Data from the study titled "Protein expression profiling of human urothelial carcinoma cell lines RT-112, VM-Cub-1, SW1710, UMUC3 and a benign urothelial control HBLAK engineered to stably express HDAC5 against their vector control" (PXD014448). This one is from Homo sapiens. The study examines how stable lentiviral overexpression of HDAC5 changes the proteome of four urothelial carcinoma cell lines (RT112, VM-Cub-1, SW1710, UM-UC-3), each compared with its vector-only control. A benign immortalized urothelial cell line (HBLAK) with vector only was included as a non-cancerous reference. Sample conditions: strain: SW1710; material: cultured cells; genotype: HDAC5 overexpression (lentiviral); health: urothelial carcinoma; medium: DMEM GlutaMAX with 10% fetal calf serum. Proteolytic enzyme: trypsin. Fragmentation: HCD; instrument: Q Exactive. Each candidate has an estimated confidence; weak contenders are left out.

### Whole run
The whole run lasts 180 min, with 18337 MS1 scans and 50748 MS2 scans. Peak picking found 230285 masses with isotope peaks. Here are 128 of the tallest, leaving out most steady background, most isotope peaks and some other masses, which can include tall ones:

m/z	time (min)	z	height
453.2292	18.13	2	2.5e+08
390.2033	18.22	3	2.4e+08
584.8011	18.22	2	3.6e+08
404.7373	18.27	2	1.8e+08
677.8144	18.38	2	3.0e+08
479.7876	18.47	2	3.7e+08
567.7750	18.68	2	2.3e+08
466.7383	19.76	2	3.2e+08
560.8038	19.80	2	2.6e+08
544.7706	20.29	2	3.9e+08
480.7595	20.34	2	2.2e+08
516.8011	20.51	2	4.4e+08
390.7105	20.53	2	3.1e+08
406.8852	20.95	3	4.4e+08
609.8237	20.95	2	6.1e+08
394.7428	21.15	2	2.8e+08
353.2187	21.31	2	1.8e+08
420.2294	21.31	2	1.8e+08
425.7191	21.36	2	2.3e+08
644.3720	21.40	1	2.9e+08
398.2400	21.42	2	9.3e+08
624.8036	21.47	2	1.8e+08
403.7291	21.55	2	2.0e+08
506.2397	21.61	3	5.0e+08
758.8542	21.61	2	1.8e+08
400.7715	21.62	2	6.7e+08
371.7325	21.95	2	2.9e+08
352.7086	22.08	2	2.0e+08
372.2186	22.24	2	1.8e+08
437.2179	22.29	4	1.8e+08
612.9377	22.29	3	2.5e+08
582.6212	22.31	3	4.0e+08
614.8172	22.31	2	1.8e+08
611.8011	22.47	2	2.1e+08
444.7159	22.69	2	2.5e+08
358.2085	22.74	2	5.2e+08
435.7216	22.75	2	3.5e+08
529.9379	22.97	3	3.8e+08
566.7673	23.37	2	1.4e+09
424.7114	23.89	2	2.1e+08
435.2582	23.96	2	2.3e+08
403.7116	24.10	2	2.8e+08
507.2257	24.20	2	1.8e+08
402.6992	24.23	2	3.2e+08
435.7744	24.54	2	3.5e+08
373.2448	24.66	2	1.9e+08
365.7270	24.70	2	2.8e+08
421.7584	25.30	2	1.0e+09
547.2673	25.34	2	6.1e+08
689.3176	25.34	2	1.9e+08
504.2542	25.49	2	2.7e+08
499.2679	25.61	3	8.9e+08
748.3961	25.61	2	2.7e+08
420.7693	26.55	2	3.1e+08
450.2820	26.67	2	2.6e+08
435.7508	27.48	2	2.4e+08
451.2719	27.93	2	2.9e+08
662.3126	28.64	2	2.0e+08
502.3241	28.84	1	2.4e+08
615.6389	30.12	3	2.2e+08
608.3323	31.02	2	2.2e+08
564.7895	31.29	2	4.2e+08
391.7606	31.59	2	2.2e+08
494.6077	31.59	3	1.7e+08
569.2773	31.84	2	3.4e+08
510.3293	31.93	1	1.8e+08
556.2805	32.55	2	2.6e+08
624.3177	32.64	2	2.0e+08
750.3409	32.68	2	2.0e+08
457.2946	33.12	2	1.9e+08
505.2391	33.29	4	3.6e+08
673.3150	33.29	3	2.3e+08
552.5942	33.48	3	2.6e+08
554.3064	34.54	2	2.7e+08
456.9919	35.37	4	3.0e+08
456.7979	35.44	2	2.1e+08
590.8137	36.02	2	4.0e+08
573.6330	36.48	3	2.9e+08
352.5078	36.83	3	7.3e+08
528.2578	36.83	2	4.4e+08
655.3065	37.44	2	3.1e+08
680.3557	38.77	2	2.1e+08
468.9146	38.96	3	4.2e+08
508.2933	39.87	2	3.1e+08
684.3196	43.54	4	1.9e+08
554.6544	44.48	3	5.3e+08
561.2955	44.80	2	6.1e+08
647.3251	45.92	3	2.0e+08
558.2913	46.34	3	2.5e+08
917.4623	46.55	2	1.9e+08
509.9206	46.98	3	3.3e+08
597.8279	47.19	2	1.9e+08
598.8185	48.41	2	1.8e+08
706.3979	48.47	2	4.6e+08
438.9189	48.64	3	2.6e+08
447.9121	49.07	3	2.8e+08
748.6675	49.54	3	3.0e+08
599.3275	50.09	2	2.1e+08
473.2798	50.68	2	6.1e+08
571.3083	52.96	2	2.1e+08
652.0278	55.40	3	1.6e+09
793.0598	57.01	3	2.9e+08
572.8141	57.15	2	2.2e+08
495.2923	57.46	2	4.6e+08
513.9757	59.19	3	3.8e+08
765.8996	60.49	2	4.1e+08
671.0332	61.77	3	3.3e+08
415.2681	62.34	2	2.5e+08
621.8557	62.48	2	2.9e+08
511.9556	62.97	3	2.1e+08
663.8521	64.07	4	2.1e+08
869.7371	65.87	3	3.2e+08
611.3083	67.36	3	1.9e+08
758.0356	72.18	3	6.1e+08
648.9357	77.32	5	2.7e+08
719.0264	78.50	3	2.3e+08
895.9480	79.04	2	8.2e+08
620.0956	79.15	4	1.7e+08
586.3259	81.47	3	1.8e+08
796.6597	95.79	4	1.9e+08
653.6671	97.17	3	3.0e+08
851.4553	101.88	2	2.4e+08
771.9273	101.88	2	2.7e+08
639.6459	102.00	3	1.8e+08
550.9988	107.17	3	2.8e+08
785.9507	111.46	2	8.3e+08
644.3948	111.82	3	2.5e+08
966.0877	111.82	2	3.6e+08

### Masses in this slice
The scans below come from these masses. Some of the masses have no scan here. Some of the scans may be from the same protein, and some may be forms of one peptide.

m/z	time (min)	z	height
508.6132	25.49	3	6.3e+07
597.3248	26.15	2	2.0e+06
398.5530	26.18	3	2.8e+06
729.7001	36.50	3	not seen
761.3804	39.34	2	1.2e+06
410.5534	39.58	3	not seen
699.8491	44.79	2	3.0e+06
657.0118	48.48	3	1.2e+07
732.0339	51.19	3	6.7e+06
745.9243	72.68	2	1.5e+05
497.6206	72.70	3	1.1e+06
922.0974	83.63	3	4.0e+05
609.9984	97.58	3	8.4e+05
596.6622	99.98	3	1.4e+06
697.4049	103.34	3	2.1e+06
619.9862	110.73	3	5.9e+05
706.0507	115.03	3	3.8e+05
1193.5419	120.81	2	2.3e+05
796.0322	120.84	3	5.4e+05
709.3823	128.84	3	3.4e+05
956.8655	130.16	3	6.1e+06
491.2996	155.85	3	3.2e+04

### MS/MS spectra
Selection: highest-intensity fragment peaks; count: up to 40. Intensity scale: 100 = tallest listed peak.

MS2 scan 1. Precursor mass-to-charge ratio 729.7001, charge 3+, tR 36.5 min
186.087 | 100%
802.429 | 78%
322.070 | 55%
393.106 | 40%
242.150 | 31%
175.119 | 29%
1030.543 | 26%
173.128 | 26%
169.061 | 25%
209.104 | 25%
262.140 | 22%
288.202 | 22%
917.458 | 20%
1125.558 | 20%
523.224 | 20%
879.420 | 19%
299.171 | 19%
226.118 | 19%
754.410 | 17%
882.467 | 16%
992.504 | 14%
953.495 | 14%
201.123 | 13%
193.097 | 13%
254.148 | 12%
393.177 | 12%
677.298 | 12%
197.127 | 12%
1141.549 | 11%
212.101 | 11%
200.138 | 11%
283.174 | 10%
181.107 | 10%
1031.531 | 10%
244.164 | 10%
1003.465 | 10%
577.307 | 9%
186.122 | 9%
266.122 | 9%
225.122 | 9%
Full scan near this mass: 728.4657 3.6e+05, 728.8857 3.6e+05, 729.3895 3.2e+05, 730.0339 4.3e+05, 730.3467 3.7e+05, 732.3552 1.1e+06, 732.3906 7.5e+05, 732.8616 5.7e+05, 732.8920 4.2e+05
Ions assigned:
262.140 → y2
393.177 → y3
879.420 → y8
992.504 → y9
209.104 → b2
523.224 → b5
677.298 → b7
181.107 → a2
Suggested sequence: HAAENPGKYNILGTNTIMDK (0.90)

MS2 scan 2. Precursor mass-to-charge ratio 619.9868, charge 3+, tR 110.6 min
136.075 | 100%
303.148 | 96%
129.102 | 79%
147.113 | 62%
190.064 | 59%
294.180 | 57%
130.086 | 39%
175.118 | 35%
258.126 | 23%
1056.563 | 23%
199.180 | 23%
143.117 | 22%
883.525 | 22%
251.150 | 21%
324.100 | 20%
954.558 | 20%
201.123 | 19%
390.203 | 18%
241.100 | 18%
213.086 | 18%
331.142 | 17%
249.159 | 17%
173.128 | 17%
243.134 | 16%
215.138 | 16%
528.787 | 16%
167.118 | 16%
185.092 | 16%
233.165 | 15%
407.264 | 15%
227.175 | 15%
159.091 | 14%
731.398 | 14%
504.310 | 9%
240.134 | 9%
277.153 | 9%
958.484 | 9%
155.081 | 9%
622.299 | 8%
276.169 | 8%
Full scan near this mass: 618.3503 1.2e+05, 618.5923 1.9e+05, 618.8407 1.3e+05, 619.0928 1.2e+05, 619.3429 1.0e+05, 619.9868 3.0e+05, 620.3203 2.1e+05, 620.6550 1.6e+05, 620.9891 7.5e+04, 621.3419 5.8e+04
Ions assigned:
147.113 → y1
294.180 → y2
407.264 → y3
883.525 → y7
954.558 → y8
331.142 → b2
129.102 → y1-H2O
130.086 → y1-NH3
276.169 → y2-H2O
277.153 → y2-NH3
190.064 → a1
303.148 → a2
173.128 → int LS-CO
201.123 → int LS
251.150 → int IH
324.100 → int YC(cam)
136.075 → Y immonium
Suggested sequence: (cam)-C(cam)IYC(cam)IHALSLYLFK (0.40); or other (0.60)

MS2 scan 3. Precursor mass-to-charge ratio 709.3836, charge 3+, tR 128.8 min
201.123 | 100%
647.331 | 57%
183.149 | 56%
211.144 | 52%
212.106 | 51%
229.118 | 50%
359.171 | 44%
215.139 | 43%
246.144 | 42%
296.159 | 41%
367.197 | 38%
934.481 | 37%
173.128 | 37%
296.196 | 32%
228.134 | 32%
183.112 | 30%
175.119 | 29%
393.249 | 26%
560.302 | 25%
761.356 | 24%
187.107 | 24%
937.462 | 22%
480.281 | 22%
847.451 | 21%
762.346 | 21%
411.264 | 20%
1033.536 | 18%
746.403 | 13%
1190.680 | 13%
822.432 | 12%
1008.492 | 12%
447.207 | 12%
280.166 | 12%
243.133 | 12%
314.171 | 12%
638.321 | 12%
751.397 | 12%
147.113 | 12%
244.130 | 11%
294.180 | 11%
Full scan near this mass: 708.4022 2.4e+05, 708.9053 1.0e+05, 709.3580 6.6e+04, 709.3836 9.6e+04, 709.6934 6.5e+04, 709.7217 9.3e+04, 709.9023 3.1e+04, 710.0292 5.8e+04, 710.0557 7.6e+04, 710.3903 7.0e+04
Ions assigned:
147.113 → y1
560.302 → y5
647.331 → y6
746.403 → y7
847.451 → y8
934.481 → y9
243.133 → b2
314.171 → b3
296.159 → b3-H2O
367.197 → b4-H2O
480.281 → b5-H2O
215.139 → a2
244.130 → int VSG
Suggested sequence: ELAALFYSVVVSTVSGNELK (0.90)

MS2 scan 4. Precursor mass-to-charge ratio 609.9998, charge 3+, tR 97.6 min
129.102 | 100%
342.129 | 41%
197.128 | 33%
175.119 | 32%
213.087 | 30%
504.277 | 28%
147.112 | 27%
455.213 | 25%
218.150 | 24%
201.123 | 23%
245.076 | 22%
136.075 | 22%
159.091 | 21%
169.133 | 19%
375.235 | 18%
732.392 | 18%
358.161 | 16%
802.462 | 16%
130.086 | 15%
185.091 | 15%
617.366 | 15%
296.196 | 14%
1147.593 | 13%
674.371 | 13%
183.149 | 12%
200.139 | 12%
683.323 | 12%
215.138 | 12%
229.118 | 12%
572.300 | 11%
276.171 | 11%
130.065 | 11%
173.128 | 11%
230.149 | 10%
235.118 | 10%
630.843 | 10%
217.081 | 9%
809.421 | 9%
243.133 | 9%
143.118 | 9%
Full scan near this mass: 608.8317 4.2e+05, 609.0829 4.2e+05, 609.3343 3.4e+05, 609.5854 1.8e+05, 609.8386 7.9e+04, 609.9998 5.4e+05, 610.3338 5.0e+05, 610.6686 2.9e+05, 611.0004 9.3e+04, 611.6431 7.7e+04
Ions assigned:
147.112 → y1
218.150 → y2
674.371 → y6
802.462 → y7
1147.593 → y10
630.843 → y11^2+
809.421 → y14^2+
572.300 → y15^3+
455.213 → b4
129.102 → y1-H2O
130.086 → y1-NH3
200.139 → y2-H2O
201.123 → y2-NH3
183.149 → a2
342.129 → int PDE
358.161 → int DEI
683.323 → int PDEIID
Suggested sequence: IPDEIIDMVKEEVVAK (0.99)

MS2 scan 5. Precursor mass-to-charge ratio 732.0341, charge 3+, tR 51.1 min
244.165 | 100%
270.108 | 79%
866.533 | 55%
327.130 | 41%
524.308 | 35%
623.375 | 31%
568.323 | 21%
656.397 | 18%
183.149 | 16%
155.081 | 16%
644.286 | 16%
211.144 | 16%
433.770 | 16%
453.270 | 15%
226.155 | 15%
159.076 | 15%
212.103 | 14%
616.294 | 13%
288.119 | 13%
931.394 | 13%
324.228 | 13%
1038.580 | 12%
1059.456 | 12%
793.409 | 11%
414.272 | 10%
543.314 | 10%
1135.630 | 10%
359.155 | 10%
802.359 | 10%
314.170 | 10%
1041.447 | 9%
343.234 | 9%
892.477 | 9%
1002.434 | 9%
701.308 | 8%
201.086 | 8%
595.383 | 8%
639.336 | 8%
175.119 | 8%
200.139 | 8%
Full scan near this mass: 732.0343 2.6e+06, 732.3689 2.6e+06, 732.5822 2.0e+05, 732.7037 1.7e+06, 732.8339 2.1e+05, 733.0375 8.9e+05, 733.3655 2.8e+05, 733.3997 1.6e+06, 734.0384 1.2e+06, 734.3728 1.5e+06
Ions assigned:
244.165 → y2
343.234 → y3
414.272 → y4
543.314 → y5
656.397 → y6
866.533 → y8
433.770 → y8^2+
1038.580 → y10
1135.630 → y11
568.323 → y11^2+
159.076 → b2
288.119 → b3
359.155 → b4
616.294 → b6
802.359 → b8
931.394 → b9
1002.434 → b10
1059.456 → b11
226.155 → y2-H2O
270.108 → b3-H2O
1041.447 → b11-H2O
155.081 → int GP
183.149 → int PL-CO
200.139 → int AK
201.086 → int EA
211.144 → int PL
212.103 → int GPG
314.170 → int LEA
324.228 → int PLL
327.130 → int GPGD
453.270 → int PLLE
524.308 → int PLLEA
623.375 → int PLLEAV
Suggested sequence: ASEAKEGEEAGPGDPLLEAVPK (0.99)

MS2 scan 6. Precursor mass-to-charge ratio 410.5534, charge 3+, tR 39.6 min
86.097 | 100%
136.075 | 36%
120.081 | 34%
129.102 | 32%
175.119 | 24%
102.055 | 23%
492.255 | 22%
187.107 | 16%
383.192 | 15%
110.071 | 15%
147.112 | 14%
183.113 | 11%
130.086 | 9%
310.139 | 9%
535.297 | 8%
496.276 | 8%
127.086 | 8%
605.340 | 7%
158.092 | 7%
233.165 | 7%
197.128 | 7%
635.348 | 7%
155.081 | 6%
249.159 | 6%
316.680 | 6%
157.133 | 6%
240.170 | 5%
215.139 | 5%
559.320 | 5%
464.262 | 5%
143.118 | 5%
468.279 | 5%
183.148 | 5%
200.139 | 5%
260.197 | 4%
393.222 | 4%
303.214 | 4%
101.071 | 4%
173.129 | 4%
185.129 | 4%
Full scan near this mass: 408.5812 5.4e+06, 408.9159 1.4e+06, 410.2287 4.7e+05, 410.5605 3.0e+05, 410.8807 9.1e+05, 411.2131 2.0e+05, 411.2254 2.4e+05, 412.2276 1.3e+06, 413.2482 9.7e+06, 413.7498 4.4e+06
Ions assigned:
147.112 → y1
492.255 → y4
605.340 → y5
383.192 → b3
129.102 → y1-H2O
130.086 → y1-NH3
143.118 → a1
240.170 → a2
86.097 → L/I immonium
102.055 → E immonium
Suggested sequence: (cam)-IPDEIIDMVK (0.40); or other (0.60)

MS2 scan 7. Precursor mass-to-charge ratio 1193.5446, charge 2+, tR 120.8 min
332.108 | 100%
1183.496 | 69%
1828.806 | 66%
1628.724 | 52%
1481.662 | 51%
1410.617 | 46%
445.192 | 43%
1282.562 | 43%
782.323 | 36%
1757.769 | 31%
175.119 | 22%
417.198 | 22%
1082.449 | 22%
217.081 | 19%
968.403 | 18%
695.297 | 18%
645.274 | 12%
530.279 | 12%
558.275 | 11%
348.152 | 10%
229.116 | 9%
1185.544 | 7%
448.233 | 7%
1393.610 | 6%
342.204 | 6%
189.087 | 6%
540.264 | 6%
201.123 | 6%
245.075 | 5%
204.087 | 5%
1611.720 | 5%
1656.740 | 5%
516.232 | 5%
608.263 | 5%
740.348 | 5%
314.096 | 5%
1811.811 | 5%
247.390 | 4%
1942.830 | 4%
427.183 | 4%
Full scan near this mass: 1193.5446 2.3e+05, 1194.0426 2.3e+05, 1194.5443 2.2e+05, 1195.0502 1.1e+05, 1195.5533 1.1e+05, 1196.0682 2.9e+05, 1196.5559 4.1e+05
Ions assigned:
175.119 → y1
448.233 → y3
608.263 → y4
695.297 → y5
782.323 → y6
968.403 → y7
1082.449 → y8
1183.496 → y9
1282.562 → y10
1410.617 → y11
1481.662 → y12
1628.724 → y13
1757.769 → y14
1828.806 → y15
217.081 → b2
332.108 → b3
445.192 → b4
558.275 → b5
314.096 → b3-H2O
427.183 → b4-H2O
540.264 → b5-H2O
740.348 → b7-H2O
189.087 → a2
417.198 → a4
530.279 → a5
201.123 → int VT
229.116 → int DL
245.075 → int ED
342.204 → int DLI
348.152 → int AEF
Suggested sequence: SEDLIAEFAQVTNWSSC(cam)C(cam)LR (0.99)

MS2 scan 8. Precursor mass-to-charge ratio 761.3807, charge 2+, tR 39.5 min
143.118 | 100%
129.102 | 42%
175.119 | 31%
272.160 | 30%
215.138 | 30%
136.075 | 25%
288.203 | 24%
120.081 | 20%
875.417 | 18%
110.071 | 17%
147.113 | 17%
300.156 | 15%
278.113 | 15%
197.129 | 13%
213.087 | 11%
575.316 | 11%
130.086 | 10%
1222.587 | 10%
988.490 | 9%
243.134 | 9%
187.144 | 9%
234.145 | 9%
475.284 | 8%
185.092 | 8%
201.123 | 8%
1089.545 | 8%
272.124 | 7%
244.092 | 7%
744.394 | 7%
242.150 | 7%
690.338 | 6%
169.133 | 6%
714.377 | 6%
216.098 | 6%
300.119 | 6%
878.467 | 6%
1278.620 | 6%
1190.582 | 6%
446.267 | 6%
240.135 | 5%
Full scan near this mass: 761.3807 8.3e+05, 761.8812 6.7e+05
Ions assigned:
147.113 → y1
234.145 → y2
475.284 → y4
878.467 → y7
1222.587 → y10
300.156 → b2
129.102 → y1-H2O
130.086 → y1-NH3
714.377 → y6-NH3
143.118 → a1
272.160 → a2
120.081 → F immonium
Suggested sequence: (cam)-LETNEFQQLQSK (0.35); or other (0.65)

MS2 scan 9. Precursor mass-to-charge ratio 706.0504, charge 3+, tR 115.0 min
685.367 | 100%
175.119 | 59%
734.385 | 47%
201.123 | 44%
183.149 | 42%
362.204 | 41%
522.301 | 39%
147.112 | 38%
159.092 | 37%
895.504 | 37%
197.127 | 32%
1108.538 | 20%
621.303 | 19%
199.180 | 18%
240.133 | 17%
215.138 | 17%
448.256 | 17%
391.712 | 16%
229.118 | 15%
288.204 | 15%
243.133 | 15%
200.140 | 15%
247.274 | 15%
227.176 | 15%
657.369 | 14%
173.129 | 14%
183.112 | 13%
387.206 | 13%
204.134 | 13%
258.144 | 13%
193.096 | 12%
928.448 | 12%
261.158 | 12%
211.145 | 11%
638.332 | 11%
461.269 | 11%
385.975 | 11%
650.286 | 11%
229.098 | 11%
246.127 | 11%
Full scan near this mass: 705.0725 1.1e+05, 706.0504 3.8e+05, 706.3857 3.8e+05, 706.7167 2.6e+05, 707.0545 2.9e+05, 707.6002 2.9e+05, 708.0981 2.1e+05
Ions assigned:
147.112 → y1
362.204 → y3
461.269 → y4
621.303 → y5
734.385 → y6
1108.538 → y9
522.301 → b5
685.367 → b6
391.712 → b7^2+
895.504 → b8
448.256 → b8^2+
258.144 → y2-NH3
657.369 → a6
173.129 → int SL-CO
183.112 → int SL-H2O
183.149 → int PL-CO
197.127 → int IT-H2O
199.180 → int LI-CO
201.123 → int SL
211.145 → int PL
215.138 → int IT
227.176 → int LI
387.206 → int C(cam)LL
Suggested sequence: HSLALYPLITC(cam)LLC(cam)VSQK (0.99)

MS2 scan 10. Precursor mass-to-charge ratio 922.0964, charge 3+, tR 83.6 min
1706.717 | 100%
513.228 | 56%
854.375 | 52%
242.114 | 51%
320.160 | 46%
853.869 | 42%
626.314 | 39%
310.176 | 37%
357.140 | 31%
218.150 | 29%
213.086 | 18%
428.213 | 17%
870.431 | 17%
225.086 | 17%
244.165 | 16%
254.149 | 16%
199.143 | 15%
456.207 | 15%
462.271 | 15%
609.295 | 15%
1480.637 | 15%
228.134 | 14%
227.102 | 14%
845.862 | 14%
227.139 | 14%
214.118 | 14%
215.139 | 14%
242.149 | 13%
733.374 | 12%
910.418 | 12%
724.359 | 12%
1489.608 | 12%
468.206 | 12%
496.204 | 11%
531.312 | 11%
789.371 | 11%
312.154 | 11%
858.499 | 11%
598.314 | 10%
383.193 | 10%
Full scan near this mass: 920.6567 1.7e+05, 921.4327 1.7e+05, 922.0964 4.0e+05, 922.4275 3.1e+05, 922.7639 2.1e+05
Ions assigned:
218.150 → y2
531.312 → y5
733.374 → y7
870.431 → y8
1480.637 → y13
1706.717 → y15
853.869 → y15^2+
910.418 → y16^2+
242.114 → b2
357.140 → b3
456.207 → b4
513.228 → b5
626.314 → b6
789.371 → b7
214.118 → a2
428.213 → a4
598.314 → a6
213.086 → int PD
227.102 → int PE
312.154 → int PDV
320.160 → int YGV
854.375 → y15^2+ isotope
Suggested sequence: (cam)-SPDVGLYGVIPEC(cam)GETYHSDLAEAK (0.70); or other (0.30)

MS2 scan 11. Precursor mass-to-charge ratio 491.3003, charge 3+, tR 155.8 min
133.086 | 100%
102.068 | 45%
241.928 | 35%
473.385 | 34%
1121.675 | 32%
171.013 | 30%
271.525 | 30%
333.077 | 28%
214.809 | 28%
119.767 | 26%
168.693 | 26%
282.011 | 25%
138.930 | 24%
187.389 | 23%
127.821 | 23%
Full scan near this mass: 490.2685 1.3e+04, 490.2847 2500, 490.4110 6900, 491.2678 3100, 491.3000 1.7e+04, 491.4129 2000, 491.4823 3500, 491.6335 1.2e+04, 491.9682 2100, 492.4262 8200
Ions assigned:
1121.675 → y9
Suggested sequence: RPPRPRPRAGRR (0.60); or other (0.40)

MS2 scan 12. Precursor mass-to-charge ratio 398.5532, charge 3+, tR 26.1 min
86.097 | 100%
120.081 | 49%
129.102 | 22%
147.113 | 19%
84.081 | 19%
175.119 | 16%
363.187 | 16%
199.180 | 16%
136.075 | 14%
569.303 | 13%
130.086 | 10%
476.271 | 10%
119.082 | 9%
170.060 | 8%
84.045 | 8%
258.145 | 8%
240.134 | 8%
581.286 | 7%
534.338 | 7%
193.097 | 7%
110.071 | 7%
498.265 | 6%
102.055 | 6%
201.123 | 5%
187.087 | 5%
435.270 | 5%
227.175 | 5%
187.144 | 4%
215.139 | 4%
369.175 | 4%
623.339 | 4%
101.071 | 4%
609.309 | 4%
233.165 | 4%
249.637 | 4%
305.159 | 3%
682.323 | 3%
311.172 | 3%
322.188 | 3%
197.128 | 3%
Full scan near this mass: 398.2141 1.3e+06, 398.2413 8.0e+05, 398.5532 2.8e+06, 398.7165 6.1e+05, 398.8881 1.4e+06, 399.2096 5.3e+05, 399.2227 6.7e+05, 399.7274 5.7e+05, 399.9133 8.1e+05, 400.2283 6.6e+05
Ions assigned:
147.113 → y1
363.187 → y3
476.271 → y4
623.339 → y5
258.145 → b2
129.102 → y1-H2O
130.086 → y1-NH3
240.134 → b2-H2O
369.175 → b3-H2O
102.055 → a1
201.123 → int LS
84.045 → E-H2O immonium
84.081 → K-NH3 immonium
86.097 → L/I immonium
120.081 → F immonium
Suggested sequence: EKEIAFLSEK (0.99)

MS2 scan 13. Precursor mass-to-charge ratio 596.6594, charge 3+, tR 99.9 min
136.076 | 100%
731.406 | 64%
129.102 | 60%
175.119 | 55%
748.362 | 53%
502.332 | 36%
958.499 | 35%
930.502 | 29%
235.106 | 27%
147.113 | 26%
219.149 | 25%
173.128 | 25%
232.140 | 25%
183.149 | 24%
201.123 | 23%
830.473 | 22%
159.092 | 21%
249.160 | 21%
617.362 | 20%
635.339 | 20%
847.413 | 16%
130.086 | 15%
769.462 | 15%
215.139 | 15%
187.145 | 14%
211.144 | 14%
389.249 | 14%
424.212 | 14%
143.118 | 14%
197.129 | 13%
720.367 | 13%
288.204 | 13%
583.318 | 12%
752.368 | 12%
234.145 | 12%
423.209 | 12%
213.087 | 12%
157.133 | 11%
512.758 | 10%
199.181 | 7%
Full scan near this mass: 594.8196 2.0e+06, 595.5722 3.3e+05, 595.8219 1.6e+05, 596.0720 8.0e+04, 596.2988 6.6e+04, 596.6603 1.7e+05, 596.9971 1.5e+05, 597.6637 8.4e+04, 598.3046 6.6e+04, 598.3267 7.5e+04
Ions assigned:
175.119 → y1
288.204 → y2
389.249 → y3
502.332 → y4
617.362 → y5
731.406 → y6
830.473 → y7
748.362 → b6
423.209 → b7^2+
958.499 → b8
235.106 → a2
720.367 → a6
930.502 → a8
Suggested sequence: DFSRLEPLVNDLTLR (0.99)

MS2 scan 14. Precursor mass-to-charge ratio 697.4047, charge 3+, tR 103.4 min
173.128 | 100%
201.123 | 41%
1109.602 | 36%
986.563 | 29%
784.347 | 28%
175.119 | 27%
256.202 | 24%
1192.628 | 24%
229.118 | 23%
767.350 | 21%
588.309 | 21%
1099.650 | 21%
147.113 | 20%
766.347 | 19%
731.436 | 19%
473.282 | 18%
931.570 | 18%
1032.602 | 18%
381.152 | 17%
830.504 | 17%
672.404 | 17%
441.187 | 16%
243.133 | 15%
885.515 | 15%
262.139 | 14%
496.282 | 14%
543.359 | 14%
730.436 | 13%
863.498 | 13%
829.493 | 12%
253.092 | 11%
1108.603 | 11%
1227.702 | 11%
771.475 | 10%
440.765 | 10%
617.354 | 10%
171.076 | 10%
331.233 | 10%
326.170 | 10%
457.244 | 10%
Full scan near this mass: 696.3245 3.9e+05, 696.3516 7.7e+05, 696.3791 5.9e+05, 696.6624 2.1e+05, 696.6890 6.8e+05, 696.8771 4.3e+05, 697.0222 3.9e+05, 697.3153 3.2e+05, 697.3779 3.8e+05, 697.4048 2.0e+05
Ions assigned:
175.119 → y1
543.359 → y5
672.404 → y6
771.475 → y7
885.515 → y8
986.563 → y9
1099.650 → y10
1227.702 → y11
863.498 → b7
496.282 → b8^2+
457.244 → int QITN
Suggested sequence: KLEEIIHQITNVEALIAR (0.90)

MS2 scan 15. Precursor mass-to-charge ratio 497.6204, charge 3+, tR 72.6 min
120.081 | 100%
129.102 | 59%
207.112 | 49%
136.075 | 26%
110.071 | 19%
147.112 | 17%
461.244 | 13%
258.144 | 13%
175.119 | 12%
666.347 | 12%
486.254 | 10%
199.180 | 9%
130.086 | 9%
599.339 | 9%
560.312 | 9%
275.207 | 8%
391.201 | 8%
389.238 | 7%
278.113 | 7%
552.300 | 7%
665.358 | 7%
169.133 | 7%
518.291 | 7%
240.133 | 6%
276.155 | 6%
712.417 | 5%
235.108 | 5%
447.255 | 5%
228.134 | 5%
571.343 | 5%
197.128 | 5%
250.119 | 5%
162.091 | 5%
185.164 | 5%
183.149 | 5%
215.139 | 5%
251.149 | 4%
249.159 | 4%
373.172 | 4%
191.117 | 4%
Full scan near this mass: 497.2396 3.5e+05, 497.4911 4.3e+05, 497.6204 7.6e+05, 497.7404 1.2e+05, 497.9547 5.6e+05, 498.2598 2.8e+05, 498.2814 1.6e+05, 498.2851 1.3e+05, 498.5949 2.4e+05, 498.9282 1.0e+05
Ions assigned:
147.112 → y1
276.155 → y2
389.238 → y3
552.300 → y4
666.347 → y5
599.339 → b5
712.417 → b6
129.102 → y1-H2O
130.086 → y1-NH3
258.144 → y2-H2O
169.133 → b3-H2O^2+
199.180 → a2
571.343 → a5
373.172 → int KED
486.254 → int LKED
136.075 → Y immonium
Suggested sequence: ILKEDILNYLEK (0.99)

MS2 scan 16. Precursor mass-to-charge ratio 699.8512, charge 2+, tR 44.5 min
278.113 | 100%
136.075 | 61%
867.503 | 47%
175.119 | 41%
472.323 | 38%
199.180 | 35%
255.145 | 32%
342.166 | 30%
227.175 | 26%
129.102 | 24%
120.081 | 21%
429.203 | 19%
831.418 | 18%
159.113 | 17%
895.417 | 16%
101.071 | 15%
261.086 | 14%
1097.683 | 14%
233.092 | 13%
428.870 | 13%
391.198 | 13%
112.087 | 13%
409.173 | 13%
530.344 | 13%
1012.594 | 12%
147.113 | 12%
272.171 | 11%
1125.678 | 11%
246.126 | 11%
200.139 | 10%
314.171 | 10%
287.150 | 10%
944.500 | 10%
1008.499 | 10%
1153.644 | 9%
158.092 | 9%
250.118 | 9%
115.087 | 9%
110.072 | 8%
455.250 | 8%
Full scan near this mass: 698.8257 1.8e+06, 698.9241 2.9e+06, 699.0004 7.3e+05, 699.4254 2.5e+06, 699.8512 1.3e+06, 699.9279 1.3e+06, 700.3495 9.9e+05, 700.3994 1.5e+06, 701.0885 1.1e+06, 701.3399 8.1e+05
Ions assigned:
147.113 → y1
409.173 → y3
895.417 → y8
1008.499 → y9
278.113 → b2
391.198 → b3
129.102 → y1-H2O
831.418 → y8-CH4SO
944.500 → y9-CH4SO
261.086 → b2-NH3
250.118 → a2
136.075 → Y immonium
Suggested sequence: YNILGTNTIM(ox)DK (0.90)
Likely interfering peptide: ILFRPVASQLPR [z=2] - y1 175.119, b2 227.175, y2 272.171, b4 530.344, y8 867.503, b9 1012.594, b10 1125.678

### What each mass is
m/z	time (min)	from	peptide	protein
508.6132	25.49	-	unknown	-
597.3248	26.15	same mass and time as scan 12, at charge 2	EKEIAFLSEK	IKBIP
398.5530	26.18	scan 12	EKEIAFLSEK	IKBIP
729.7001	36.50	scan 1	HAAENPGKYNILGTNTIMDK	HNRNPU
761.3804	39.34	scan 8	(cam)-LETNEFQQLQSK (only a guess)	IKBIP, if the peptide is right
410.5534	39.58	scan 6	(cam)-IPDEIIDMVK (only a guess)	LSM4, if the peptide is right
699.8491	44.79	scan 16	YNILGTNTIM(ox)DK	HNRNPU
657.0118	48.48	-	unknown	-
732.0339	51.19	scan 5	ASEAKEGEEAGPGDPLLEAVPK	CDC37
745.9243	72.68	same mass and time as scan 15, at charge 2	ILKEDILNYLEK	DBT
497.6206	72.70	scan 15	ILKEDILNYLEK	DBT
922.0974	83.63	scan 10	(cam)-SPDVGLYGVIPEC(cam)GETYHSDLAEAK (uncertain)	IQGAP1, if the peptide is right
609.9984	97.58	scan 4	IPDEIIDMVKEEVVAK	LSM4
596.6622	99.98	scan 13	DFSRLEPLVNDLTLR	IKBIP
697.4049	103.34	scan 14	KLEEIIHQITNVEALIAR	RAB3GAP1
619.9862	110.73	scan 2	(cam)-C(cam)IYC(cam)IHALSLYLFK (only a guess)	IQGAP1, if the peptide is right
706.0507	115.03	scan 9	HSLALYPLITC(cam)LLC(cam)VSQK	FRYL
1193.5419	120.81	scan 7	SEDLIAEFAQVTNWSSC(cam)C(cam)LR	AAAS
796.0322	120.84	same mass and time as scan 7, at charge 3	SEDLIAEFAQVTNWSSC(cam)C(cam)LR	AAAS
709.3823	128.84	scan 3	ELAALFYSVVVSTVSGNELK	ECPAS
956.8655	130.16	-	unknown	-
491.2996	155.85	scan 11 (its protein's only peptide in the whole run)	RPPRPRPRAGRR (uncertain)	GXYLT2, if the peptide is right (rests on one peptide)

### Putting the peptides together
- Scans 1 and 16: 2 peptides of Heterogeneous nuclear ribonucleoprotein U (HNRNPU, Q00839). These scans cover residues 517-536 of its 825 residues.
- Scans 12 and 13: 2 peptides of Inhibitor of nuclear factor kappa-B kinase-interacting protein (IKBIP, Q70UQ0). These scans cover residues 290-304 and 316-325 of its 350 residues. Scan 8 may belong here too.